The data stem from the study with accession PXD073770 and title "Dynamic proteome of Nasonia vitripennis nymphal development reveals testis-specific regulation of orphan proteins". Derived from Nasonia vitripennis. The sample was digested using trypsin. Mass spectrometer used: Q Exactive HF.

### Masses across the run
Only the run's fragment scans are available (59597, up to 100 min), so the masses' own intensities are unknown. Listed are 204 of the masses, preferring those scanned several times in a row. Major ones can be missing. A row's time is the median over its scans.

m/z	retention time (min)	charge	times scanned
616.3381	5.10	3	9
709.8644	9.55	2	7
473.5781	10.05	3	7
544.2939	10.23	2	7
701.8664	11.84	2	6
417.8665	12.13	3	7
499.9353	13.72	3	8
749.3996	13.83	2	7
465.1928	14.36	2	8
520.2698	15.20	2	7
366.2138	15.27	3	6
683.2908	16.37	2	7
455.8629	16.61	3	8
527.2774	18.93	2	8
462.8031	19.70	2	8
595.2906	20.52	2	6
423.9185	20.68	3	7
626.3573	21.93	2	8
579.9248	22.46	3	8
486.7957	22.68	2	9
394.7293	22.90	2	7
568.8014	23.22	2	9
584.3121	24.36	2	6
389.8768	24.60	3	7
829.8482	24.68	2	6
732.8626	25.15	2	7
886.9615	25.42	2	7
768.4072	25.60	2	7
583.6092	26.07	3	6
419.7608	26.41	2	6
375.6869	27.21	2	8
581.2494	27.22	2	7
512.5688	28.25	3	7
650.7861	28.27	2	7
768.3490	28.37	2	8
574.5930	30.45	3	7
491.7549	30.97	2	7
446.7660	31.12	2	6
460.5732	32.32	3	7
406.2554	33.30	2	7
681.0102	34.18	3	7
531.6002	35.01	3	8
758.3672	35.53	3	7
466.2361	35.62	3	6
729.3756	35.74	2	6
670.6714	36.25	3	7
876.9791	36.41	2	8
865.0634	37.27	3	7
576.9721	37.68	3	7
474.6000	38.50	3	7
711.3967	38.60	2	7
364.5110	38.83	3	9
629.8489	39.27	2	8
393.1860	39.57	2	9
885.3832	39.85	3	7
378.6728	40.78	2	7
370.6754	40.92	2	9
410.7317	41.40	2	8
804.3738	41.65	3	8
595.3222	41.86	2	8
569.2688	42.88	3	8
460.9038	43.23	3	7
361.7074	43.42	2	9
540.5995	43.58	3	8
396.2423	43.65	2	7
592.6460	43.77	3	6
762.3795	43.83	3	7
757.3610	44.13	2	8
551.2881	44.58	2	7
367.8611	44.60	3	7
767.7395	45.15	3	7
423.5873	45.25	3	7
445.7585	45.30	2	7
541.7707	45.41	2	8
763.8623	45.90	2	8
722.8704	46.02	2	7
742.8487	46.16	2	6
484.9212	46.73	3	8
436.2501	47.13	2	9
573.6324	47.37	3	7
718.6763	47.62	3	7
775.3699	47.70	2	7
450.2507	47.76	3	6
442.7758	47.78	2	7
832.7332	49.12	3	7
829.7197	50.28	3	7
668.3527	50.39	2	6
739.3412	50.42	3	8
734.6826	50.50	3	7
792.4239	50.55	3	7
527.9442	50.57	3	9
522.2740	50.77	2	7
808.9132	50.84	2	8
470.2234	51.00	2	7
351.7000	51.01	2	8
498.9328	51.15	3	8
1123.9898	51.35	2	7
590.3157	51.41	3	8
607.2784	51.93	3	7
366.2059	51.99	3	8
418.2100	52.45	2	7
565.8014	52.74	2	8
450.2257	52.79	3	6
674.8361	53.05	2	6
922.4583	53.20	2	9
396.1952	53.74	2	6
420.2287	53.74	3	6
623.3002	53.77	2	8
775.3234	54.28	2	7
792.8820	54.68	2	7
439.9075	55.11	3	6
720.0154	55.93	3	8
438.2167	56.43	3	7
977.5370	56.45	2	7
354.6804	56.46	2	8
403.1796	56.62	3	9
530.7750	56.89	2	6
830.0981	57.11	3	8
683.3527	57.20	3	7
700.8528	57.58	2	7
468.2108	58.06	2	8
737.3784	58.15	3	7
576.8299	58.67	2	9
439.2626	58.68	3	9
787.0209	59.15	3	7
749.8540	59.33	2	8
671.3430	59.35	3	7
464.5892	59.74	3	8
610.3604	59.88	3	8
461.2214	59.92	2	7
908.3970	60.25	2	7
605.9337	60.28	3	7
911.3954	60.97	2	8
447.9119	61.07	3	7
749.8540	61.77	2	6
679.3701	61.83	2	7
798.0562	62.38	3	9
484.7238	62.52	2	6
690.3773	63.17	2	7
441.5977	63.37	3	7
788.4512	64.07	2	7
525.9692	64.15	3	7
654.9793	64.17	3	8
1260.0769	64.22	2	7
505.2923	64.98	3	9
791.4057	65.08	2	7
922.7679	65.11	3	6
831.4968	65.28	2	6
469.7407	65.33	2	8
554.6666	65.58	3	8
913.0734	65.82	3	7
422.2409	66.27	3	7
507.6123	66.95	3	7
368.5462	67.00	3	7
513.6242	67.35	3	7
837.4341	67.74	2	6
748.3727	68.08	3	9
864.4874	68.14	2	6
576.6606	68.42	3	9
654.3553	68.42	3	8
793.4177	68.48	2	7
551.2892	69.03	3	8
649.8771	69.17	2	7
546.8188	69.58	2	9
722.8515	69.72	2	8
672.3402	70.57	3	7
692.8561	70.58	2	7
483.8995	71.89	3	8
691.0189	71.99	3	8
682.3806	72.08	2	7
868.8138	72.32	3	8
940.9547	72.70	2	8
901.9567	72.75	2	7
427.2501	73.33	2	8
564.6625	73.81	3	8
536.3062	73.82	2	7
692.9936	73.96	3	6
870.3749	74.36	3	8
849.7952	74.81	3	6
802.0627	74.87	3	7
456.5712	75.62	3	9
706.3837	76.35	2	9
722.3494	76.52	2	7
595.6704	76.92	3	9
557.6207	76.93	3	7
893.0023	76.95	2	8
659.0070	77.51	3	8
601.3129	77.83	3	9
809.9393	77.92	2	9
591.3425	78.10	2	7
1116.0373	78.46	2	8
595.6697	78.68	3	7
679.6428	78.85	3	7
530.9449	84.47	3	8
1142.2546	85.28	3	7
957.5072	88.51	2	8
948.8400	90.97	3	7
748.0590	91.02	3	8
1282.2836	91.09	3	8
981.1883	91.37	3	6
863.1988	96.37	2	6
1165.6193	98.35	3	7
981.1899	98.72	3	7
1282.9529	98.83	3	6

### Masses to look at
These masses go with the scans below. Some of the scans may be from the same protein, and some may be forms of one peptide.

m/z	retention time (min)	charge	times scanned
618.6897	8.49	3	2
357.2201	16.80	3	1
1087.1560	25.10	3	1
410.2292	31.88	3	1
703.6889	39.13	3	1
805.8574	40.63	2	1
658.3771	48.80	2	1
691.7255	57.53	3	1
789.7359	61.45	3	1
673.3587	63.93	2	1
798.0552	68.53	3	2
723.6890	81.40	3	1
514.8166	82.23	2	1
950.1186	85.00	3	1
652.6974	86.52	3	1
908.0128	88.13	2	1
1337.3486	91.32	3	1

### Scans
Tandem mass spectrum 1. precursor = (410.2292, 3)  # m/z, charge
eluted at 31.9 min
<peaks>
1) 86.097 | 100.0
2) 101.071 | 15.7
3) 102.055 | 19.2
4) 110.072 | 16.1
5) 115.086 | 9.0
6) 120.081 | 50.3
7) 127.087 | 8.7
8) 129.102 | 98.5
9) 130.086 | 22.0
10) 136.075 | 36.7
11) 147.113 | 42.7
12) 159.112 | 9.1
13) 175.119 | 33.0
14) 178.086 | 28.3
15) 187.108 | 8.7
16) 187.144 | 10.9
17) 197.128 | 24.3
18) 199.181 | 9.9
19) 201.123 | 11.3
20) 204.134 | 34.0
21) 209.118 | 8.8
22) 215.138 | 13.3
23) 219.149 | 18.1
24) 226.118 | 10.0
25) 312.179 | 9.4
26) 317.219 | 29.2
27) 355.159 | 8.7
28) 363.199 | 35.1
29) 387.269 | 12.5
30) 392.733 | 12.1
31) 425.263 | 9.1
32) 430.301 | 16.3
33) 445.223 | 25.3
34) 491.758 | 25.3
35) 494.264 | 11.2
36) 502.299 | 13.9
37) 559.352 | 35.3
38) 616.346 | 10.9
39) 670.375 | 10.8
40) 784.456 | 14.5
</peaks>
Putative peptide: GC[Carbamidomethyl]KVPQEILGK
Confidence in the match: 99%
From: Selenide, water dikinase (A0A7M7TD90)
Peak assignments: 86.097 imm. L/I, 129.102 y1-H2O, 147.113 y1, 559.352 y5, 204.134 y2, 317.219 y3, 445.223 b4, 130.086 y1-NH3, 102.055 imm. E, 430.301 y4, 101.071 imm. Q, 784.456 y7, 392.733 y7 2+, 670.375 y6-NH3, 159.112 y3 2+, 187.108 y2-NH3, 355.159 internal PQE

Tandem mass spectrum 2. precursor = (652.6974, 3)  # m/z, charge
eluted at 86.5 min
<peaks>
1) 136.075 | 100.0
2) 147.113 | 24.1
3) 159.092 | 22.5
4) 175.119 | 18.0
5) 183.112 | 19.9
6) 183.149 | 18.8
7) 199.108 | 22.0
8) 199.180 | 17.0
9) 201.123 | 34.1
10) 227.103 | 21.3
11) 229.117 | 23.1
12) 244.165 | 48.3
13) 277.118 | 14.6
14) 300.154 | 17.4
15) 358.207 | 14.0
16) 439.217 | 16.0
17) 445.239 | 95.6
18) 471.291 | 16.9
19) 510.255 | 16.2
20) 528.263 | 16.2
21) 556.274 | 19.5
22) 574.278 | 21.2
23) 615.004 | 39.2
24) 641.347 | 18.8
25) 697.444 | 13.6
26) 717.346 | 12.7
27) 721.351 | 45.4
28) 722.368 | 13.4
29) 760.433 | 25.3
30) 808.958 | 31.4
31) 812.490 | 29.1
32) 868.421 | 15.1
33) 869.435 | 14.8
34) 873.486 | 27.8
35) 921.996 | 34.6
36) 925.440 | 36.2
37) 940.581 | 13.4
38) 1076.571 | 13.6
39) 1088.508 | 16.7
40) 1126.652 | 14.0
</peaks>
Putative peptide: IPEFETLWKDLLLNPK
Confidence in the match: 99%
From: SOSS complex subunit A homolog (A0A7M7T8P7)
Peak assignments: 244.165 y2, 615.004 y15 3+, 921.996 y15 2+, 808.958 y13 2+, 812.490 y7, 873.486 y14 2+, 147.113 y1, 159.092 imm. W, 183.149 a2, 471.291 y4, 358.207 y3, 1126.652 y9, 940.581 y8, 717.346 b6

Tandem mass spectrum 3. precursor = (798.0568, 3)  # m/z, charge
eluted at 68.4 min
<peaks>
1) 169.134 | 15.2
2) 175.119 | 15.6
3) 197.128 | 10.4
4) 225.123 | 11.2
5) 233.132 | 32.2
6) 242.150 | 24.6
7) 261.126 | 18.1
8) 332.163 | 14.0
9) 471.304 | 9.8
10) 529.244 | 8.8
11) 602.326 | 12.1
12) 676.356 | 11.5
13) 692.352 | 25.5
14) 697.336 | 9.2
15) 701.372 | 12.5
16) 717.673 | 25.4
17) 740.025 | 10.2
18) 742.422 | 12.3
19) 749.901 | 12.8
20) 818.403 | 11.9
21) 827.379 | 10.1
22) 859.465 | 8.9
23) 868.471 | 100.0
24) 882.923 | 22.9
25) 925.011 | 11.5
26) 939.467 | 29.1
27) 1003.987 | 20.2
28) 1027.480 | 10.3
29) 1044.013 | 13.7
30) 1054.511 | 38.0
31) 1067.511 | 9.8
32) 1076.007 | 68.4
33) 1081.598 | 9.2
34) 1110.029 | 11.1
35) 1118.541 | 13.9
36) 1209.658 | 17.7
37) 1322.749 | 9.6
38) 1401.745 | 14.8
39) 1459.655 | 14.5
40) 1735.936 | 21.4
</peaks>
Putative peptide: GVQTELEEIESRNEEYPLTR
Confidence in the match: 90%
Next best: LQPSALEHYATSM[Oxidation]RDPAFWR, probability 5%
The evidence is split between these peptides.
From: Nuclear pore complex protein Nup205 (A0A7M7QJD6)
Peak assignments under the best match: 1054.511 y17 2+, 939.467 y15 2+, 882.923 y14 2+, 1003.987 y16 2+, 175.119 y1, 1118.541 y18 2+, 818.403 y13 2+, 1110.029 y18-NH3 2+, 697.336 y11 2+

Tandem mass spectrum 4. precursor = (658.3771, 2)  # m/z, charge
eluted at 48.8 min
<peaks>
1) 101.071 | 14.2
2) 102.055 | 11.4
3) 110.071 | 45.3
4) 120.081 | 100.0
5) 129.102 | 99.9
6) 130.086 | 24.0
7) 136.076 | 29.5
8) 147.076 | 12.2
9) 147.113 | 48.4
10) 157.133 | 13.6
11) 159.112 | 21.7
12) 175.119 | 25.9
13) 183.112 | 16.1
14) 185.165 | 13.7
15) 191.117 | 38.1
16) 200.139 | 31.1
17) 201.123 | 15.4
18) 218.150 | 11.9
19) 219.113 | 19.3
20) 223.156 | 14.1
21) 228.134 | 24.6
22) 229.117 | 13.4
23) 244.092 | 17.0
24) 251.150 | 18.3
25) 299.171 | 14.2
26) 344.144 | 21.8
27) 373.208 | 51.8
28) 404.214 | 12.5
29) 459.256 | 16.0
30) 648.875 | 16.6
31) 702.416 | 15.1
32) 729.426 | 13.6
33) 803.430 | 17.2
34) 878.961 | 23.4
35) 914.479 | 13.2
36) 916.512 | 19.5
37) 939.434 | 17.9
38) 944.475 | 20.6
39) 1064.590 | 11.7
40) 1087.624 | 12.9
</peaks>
Putative peptide: QVAVIAEQLSQK as its M+2 isotope
Confidence in the match: 70%
From: E3 UFM1-protein ligase 1 homolog (100123555, A0A7M7G7S8), if the peptide is right
Peak assignments: 129.102 y1-H2O, 147.113 y1, 200.139 a2, 228.134 b2, 130.086 y1-NH3, 916.512 y8, 803.430 y7, 299.171 b3, 101.071 a1, 102.055 imm. E

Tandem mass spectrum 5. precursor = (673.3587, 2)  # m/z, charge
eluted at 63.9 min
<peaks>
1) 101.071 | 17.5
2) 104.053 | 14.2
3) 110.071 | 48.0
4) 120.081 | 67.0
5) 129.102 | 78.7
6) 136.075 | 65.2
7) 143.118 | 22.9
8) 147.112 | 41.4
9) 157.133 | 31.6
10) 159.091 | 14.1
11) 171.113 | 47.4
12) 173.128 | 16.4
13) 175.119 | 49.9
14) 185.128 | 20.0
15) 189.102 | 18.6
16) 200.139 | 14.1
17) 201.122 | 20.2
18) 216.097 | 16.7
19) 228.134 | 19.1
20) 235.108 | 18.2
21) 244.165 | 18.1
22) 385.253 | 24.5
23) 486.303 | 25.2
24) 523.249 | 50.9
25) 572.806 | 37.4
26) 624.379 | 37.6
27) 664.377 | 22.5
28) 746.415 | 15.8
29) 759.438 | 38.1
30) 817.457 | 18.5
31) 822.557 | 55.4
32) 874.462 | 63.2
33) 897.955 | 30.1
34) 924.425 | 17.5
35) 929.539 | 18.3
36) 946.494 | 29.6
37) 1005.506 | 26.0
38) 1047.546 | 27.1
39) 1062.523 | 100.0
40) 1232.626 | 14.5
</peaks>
Putative peptide: IGIGMDSSVTPLR
Confidence in the match: 99%
From: Selenide, water dikinase (A0A7M7TD90)
Peak assignments: 1062.523 y10, 874.462 y8, 523.249 y10-NH3 2+, 175.119 y1, 171.113 b2, 759.438 y7, 1005.506 y9, 486.303 y4, 385.253 y3, 143.118 a2, 228.134 internal GIG, 1232.626 y12, 104.053 imm. M

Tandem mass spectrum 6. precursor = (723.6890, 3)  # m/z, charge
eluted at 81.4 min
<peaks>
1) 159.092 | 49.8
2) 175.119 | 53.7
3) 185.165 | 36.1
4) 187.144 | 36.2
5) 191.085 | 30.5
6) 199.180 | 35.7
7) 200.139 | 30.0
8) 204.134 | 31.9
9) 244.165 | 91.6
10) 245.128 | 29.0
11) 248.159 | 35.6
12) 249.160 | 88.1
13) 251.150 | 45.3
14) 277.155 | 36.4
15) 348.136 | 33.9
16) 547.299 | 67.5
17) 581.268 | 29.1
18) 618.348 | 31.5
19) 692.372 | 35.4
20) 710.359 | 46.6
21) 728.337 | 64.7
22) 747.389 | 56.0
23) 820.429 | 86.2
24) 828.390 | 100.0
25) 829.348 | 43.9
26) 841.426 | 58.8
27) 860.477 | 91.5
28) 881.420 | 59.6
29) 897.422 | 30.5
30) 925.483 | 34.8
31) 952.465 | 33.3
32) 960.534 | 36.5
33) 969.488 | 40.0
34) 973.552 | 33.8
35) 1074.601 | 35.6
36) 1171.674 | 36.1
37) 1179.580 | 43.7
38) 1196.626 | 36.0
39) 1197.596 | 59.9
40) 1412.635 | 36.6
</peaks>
Putative peptide: not identified

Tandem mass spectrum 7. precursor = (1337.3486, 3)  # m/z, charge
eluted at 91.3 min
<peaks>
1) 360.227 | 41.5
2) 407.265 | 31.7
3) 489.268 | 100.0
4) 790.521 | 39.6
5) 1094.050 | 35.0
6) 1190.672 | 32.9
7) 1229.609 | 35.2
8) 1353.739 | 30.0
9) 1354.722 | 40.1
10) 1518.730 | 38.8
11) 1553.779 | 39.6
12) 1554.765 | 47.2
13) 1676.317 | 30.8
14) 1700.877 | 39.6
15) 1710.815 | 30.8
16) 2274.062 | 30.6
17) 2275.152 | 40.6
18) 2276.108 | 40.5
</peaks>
Putative peptide: not identified

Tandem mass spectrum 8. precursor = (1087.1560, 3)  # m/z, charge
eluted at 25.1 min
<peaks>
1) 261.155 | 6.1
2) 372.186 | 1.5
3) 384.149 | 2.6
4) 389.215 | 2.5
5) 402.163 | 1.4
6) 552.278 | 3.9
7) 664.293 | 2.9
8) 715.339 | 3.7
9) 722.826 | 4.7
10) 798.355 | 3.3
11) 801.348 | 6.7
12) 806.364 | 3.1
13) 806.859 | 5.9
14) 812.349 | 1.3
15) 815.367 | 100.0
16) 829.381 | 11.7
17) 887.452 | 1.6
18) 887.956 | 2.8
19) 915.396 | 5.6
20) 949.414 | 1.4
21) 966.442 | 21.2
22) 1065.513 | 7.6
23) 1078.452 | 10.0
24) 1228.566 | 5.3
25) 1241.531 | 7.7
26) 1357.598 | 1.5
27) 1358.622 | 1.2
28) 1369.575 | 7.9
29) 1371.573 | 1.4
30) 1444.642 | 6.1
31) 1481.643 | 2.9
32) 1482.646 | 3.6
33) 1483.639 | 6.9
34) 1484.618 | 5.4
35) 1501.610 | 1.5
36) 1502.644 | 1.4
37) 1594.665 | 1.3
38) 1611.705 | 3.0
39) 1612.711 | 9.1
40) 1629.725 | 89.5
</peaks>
Putative peptide: unidentified

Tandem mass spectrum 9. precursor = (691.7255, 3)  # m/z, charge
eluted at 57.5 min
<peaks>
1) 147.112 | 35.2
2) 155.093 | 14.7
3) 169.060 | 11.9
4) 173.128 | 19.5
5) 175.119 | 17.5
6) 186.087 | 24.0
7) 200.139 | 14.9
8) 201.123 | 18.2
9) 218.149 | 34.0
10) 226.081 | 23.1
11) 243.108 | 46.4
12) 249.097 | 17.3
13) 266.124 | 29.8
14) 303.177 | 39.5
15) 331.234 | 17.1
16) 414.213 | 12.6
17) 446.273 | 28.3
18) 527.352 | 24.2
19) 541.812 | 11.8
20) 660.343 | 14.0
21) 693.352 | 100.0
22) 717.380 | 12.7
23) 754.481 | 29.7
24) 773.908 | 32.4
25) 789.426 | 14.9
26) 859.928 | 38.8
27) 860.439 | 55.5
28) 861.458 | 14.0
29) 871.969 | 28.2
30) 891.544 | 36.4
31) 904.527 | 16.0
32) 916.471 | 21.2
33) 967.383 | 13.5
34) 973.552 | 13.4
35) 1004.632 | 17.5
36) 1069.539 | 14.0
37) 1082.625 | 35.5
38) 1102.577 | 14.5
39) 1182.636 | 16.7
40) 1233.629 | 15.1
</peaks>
Putative peptide: HQKNEVSFVIHNLPVIAK
Confidence in the match: 99%
From: Selenide, water dikinase (A0A7M7TD90)
Peak assignments: 891.544 y8, 147.112 y1, 218.149 y2, 773.908 b13 2+, 266.124 b2, 754.481 y7, 446.273 y8 2+, 871.969 b15 2+, 527.352 y5, 201.123 y2-NH3, 1004.632 y9, 249.097 b2-NH3, 331.234 y3, 1182.636 b10, 904.527 y16 2+, 200.139 y2-H2O, 660.343 b11 2+, 1069.539 b9

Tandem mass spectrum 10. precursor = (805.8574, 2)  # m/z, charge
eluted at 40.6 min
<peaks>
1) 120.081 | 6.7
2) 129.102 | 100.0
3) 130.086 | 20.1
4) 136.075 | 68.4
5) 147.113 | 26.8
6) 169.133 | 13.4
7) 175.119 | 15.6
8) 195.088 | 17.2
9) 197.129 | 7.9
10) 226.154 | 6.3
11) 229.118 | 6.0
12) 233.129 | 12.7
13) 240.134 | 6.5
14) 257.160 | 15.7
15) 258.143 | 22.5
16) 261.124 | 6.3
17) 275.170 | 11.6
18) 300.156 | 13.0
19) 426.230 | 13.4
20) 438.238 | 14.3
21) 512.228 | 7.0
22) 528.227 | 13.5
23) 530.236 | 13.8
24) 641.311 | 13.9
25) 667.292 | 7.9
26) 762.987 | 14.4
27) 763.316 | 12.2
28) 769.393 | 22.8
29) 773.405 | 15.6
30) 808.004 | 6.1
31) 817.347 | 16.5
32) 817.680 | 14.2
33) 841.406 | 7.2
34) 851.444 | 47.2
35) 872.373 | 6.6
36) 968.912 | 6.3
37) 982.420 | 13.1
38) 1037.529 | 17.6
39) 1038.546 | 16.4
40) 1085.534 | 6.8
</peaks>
Putative peptide: unknown

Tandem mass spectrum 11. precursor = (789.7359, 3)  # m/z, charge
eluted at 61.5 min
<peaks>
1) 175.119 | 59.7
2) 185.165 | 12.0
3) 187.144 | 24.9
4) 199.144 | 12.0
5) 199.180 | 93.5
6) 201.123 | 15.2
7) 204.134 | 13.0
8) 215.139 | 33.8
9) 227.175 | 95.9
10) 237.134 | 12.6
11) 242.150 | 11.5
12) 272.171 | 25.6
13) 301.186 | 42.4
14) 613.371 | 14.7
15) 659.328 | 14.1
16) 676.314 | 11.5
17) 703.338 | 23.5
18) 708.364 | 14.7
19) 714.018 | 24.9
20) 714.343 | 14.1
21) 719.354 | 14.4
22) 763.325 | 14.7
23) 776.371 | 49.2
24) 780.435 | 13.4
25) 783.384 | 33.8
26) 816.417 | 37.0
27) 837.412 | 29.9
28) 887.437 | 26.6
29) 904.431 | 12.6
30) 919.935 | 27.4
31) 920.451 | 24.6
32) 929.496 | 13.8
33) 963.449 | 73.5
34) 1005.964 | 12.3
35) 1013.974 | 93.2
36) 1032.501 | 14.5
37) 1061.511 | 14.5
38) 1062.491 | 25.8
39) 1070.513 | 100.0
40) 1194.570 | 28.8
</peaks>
Putative peptide: LLLTSC[Carbamidomethyl]IENKDELEEKFER as its M+1 isotope
Confidence in the match: 99%
From: SOSS complex subunit A homolog (A0A7M7T8P7)
Peak assignments: 1070.513 y17 2+, 227.175 b2, 199.180 a2, 1013.974 y16 2+, 963.449 y15 2+, 175.119 y1, 783.384 y12 2+, 215.139 internal LT, 837.412 y6, 1194.570 y9, 919.935 y14 2+, 187.144 internal LT-CO, 708.364 y5, 676.314 y16 3+

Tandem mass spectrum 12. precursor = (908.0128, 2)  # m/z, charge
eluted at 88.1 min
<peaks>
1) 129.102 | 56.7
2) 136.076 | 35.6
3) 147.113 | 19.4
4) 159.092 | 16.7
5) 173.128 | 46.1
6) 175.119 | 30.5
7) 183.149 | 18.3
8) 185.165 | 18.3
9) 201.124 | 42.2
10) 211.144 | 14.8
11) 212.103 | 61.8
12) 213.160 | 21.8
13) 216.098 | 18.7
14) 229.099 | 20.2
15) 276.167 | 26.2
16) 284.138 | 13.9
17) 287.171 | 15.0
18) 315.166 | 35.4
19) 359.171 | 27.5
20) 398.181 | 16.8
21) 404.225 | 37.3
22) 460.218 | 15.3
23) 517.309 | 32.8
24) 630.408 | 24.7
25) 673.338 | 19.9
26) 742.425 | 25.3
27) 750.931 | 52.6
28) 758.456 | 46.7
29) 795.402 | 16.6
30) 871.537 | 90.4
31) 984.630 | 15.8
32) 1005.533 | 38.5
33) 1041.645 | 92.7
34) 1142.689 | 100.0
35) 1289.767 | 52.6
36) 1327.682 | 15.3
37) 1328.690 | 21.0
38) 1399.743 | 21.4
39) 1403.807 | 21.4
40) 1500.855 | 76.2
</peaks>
Putative peptide: SLNPNFTGILQLLQTR
Confidence in the match: 99%
From: SOSS complex subunit A homolog (A0A7M7T8P7)
Peak assignments: 1142.689 y10, 1041.645 y9, 871.537 y7, 1500.855 y13, 212.103 internal NP, 1289.767 y11, 750.931 y13 2+, 758.456 y6, 173.128 a2, 201.124 b2, 404.225 y3, 315.166 b3, 517.309 y4, 175.119 y1, 359.171 internal PNF, 276.167 y2, 742.425 y13-NH3 2+, 1403.807 y12, 673.338 b6, 984.630 y8, 460.218 internal PNFT, 287.171 a3

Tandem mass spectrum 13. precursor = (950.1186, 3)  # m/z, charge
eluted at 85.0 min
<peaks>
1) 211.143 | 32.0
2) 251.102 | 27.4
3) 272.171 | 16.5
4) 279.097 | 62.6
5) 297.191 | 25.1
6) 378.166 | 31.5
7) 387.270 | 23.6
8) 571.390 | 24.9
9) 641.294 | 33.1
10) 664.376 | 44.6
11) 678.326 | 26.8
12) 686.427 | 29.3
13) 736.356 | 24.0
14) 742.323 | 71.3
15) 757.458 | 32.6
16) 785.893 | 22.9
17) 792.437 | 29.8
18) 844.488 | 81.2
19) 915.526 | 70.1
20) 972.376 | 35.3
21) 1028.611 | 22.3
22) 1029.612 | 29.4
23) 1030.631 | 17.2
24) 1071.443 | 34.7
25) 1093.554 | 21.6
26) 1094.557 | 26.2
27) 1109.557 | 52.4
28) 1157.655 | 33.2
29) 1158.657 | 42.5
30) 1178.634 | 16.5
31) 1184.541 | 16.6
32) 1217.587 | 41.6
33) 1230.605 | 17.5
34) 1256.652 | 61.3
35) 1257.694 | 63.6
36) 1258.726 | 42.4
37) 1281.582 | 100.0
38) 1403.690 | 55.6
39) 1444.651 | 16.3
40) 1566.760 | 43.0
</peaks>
Putative peptide: HGGLSLVQTTDFFYPLVDDPYMM[Oxidation]GK as its M+1 isotope
Confidence in the match: 45%
Next best: HGGLSLVQTTDFFYPLVDDPYM[Oxidation]MGK as its M+1 isotope, probability 40%
Same sequence; the site is what is uncertain.
From: Selenide, water dikinase (A0A7M7TD90)
Peak assignments under the best match: 1281.582 y11, 742.323 y6, 1403.690 b13, 1109.557 b11, 664.376 b7, 1566.760 b14, 1217.587 y11-CH4SO, 972.376 y8, 1071.443 y9, 641.294 y11 2+, 792.437 b8, 678.326 y6-CH4SO, 1184.541 y10, 1444.651 y12

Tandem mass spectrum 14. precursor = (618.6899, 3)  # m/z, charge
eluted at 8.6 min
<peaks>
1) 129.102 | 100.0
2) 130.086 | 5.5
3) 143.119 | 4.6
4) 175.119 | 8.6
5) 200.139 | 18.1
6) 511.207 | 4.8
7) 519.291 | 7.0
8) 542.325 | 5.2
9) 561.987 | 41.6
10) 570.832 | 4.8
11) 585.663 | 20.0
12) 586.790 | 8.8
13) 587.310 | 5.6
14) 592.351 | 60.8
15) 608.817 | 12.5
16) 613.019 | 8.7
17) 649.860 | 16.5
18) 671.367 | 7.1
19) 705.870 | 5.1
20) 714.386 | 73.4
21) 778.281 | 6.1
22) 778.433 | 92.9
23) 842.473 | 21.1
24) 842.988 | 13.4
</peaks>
Putative peptide: unidentified

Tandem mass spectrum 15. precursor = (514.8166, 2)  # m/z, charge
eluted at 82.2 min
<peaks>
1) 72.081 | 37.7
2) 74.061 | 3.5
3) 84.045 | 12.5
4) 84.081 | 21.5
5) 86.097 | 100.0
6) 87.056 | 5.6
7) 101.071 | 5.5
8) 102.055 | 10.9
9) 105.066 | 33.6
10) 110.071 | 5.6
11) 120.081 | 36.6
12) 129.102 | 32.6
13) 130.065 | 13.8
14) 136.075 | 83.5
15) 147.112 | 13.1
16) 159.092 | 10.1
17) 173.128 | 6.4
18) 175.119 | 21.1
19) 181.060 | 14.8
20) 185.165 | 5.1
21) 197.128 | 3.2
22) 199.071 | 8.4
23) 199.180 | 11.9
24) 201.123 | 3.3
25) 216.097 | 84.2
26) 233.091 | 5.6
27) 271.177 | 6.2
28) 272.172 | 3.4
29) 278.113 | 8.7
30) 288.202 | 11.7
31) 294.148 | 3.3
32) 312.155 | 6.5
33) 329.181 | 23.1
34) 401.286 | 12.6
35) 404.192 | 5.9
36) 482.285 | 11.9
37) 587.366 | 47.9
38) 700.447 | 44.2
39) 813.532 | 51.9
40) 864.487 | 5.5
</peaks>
Putative peptide: SQLLWLLR
Confidence in the match: 99%
From: SOSS complex subunit A homolog (A0A7M7T8P7)
Peak assignments: 86.097 imm. L/I, 216.097 b2, 813.532 y6, 587.366 y4, 700.447 y5, 329.181 b3, 175.119 y1, 401.286 y3, 84.045 imm. Q-NH3, 288.202 y2, 159.092 imm. W, 199.071 b2-NH3, 312.155 b3-NH3, 271.177 y2-NH3, 101.071 imm. Q

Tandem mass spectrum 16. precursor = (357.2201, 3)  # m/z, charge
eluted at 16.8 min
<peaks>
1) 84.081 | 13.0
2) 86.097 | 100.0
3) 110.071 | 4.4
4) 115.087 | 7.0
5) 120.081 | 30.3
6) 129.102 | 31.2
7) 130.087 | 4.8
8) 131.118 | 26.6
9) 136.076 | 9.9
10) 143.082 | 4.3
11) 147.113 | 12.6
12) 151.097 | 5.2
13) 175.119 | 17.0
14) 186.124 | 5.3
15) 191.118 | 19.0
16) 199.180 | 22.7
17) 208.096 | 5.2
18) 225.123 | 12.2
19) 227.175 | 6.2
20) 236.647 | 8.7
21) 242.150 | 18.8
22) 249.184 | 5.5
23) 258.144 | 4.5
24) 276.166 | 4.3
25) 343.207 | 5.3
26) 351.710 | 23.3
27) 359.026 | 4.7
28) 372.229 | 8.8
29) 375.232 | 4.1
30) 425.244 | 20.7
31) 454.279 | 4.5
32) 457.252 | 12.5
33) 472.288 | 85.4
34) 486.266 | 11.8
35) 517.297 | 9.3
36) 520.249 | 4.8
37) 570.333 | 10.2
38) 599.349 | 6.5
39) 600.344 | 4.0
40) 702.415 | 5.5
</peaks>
Putative peptide: none found

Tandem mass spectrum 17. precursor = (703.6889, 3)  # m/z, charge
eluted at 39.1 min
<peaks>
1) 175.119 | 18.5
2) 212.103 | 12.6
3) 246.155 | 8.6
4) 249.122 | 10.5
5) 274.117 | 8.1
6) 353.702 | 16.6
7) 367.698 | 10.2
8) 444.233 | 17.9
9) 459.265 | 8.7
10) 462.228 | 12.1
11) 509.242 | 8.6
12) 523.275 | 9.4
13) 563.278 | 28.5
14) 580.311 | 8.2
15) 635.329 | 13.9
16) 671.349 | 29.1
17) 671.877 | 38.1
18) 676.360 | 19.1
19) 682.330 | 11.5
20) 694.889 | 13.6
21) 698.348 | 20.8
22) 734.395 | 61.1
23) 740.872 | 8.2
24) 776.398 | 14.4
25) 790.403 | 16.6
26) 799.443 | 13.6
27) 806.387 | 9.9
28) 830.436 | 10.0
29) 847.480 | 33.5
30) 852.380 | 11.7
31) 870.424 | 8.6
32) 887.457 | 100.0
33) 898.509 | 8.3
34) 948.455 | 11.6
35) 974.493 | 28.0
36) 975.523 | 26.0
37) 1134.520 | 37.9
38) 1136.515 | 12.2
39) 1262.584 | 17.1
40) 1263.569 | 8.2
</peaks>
Putative peptide: LAAHQNVIQC[Carbamidomethyl]SPNLTSEAR
Confidence in the match: 99%
From: E3 UFM1-protein ligase 1 homolog (100123555, A0A7M7G7S8)
Peak assignments: 887.457 y8, 734.395 b7, 1134.520 y10, 847.480 b8, 563.278 y5, 974.493 y9, 975.523 b9, 676.360 y6, 175.119 y1, 444.233 y8 2+, 1262.584 y11, 790.403 y7, 635.329 b6, 212.103 internal PN, 462.228 y4, 367.698 b7 2+, 830.436 b8-NH3, 246.155 y2, 870.424 y8-NH3
Likely co-fragmented peptide: TFIM[Oxidation]VKPDGVQR (2+), giving 249.122 b2, 459.265 y4, 509.242 b4, 671.349 y6, 799.443 y7, 898.509 y8

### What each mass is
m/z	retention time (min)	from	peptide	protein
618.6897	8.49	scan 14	unknown	-
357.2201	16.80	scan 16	unknown	-
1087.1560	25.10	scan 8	unknown	-
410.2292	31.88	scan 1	GC[Carbamidomethyl]KVPQEILGK	Selenide, water dikinase (A0A7M7TD90)
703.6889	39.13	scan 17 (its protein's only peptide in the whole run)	LAAHQNVIQC[Carbamidomethyl]SPNLTSEAR	E3 UFM1-protein ligase 1 homolog (A0A7M7G7S8) (rests on one peptide)
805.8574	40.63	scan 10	unknown	-
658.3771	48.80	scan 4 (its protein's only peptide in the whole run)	QVAVIAEQLSQK as its M+2 isotope (uncertain)	E3 UFM1-protein ligase 1 homolog (A0A7M7G7S8), if the peptide is right (rests on one peptide)
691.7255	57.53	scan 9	HQKNEVSFVIHNLPVIAK	Selenide, water dikinase (A0A7M7TD90)
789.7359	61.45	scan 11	LLLTSC[Carbamidomethyl]IENKDELEEKFER as its M+1 isotope	SOSS complex subunit A homolog (A0A7M7T8P7)
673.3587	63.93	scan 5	IGIGMDSSVTPLR	Selenide, water dikinase (A0A7M7TD90)
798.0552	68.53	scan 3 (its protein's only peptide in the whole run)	GVQTELEEIESRNEEYPLTR	Nuclear pore complex protein Nup205 (A0A7M7QJD6) (rests on one peptide)
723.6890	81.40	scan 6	unknown	-
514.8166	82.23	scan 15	SQLLWLLR	SOSS complex subunit A homolog (A0A7M7T8P7)
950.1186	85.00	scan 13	HGGLSLVQTTDFFYPLVDDPYMM[Oxidation]GK as its M+1 isotope (site uncertain)	Selenide, water dikinase (A0A7M7TD90)
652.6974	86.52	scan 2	IPEFETLWKDLLLNPK	SOSS complex subunit A homolog (A0A7M7T8P7)
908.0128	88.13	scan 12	SLNPNFTGILQLLQTR	SOSS complex subunit A homolog (A0A7M7T8P7)
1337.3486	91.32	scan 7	unknown	-

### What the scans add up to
- Scans 1, 5, 9 and 13: 4 peptides of Selenide, water dikinase (A0A7M7TD90). These scans cover residues 57-67, 95-132 and 312-329 of its 413 residues.
- Scans 2, 11, 12 and 15: 4 peptides of SOSS complex subunit A homolog (A0A7M7T8P7). These scans cover residues 13-31, 119-126 and 239-270 of its 742 residues.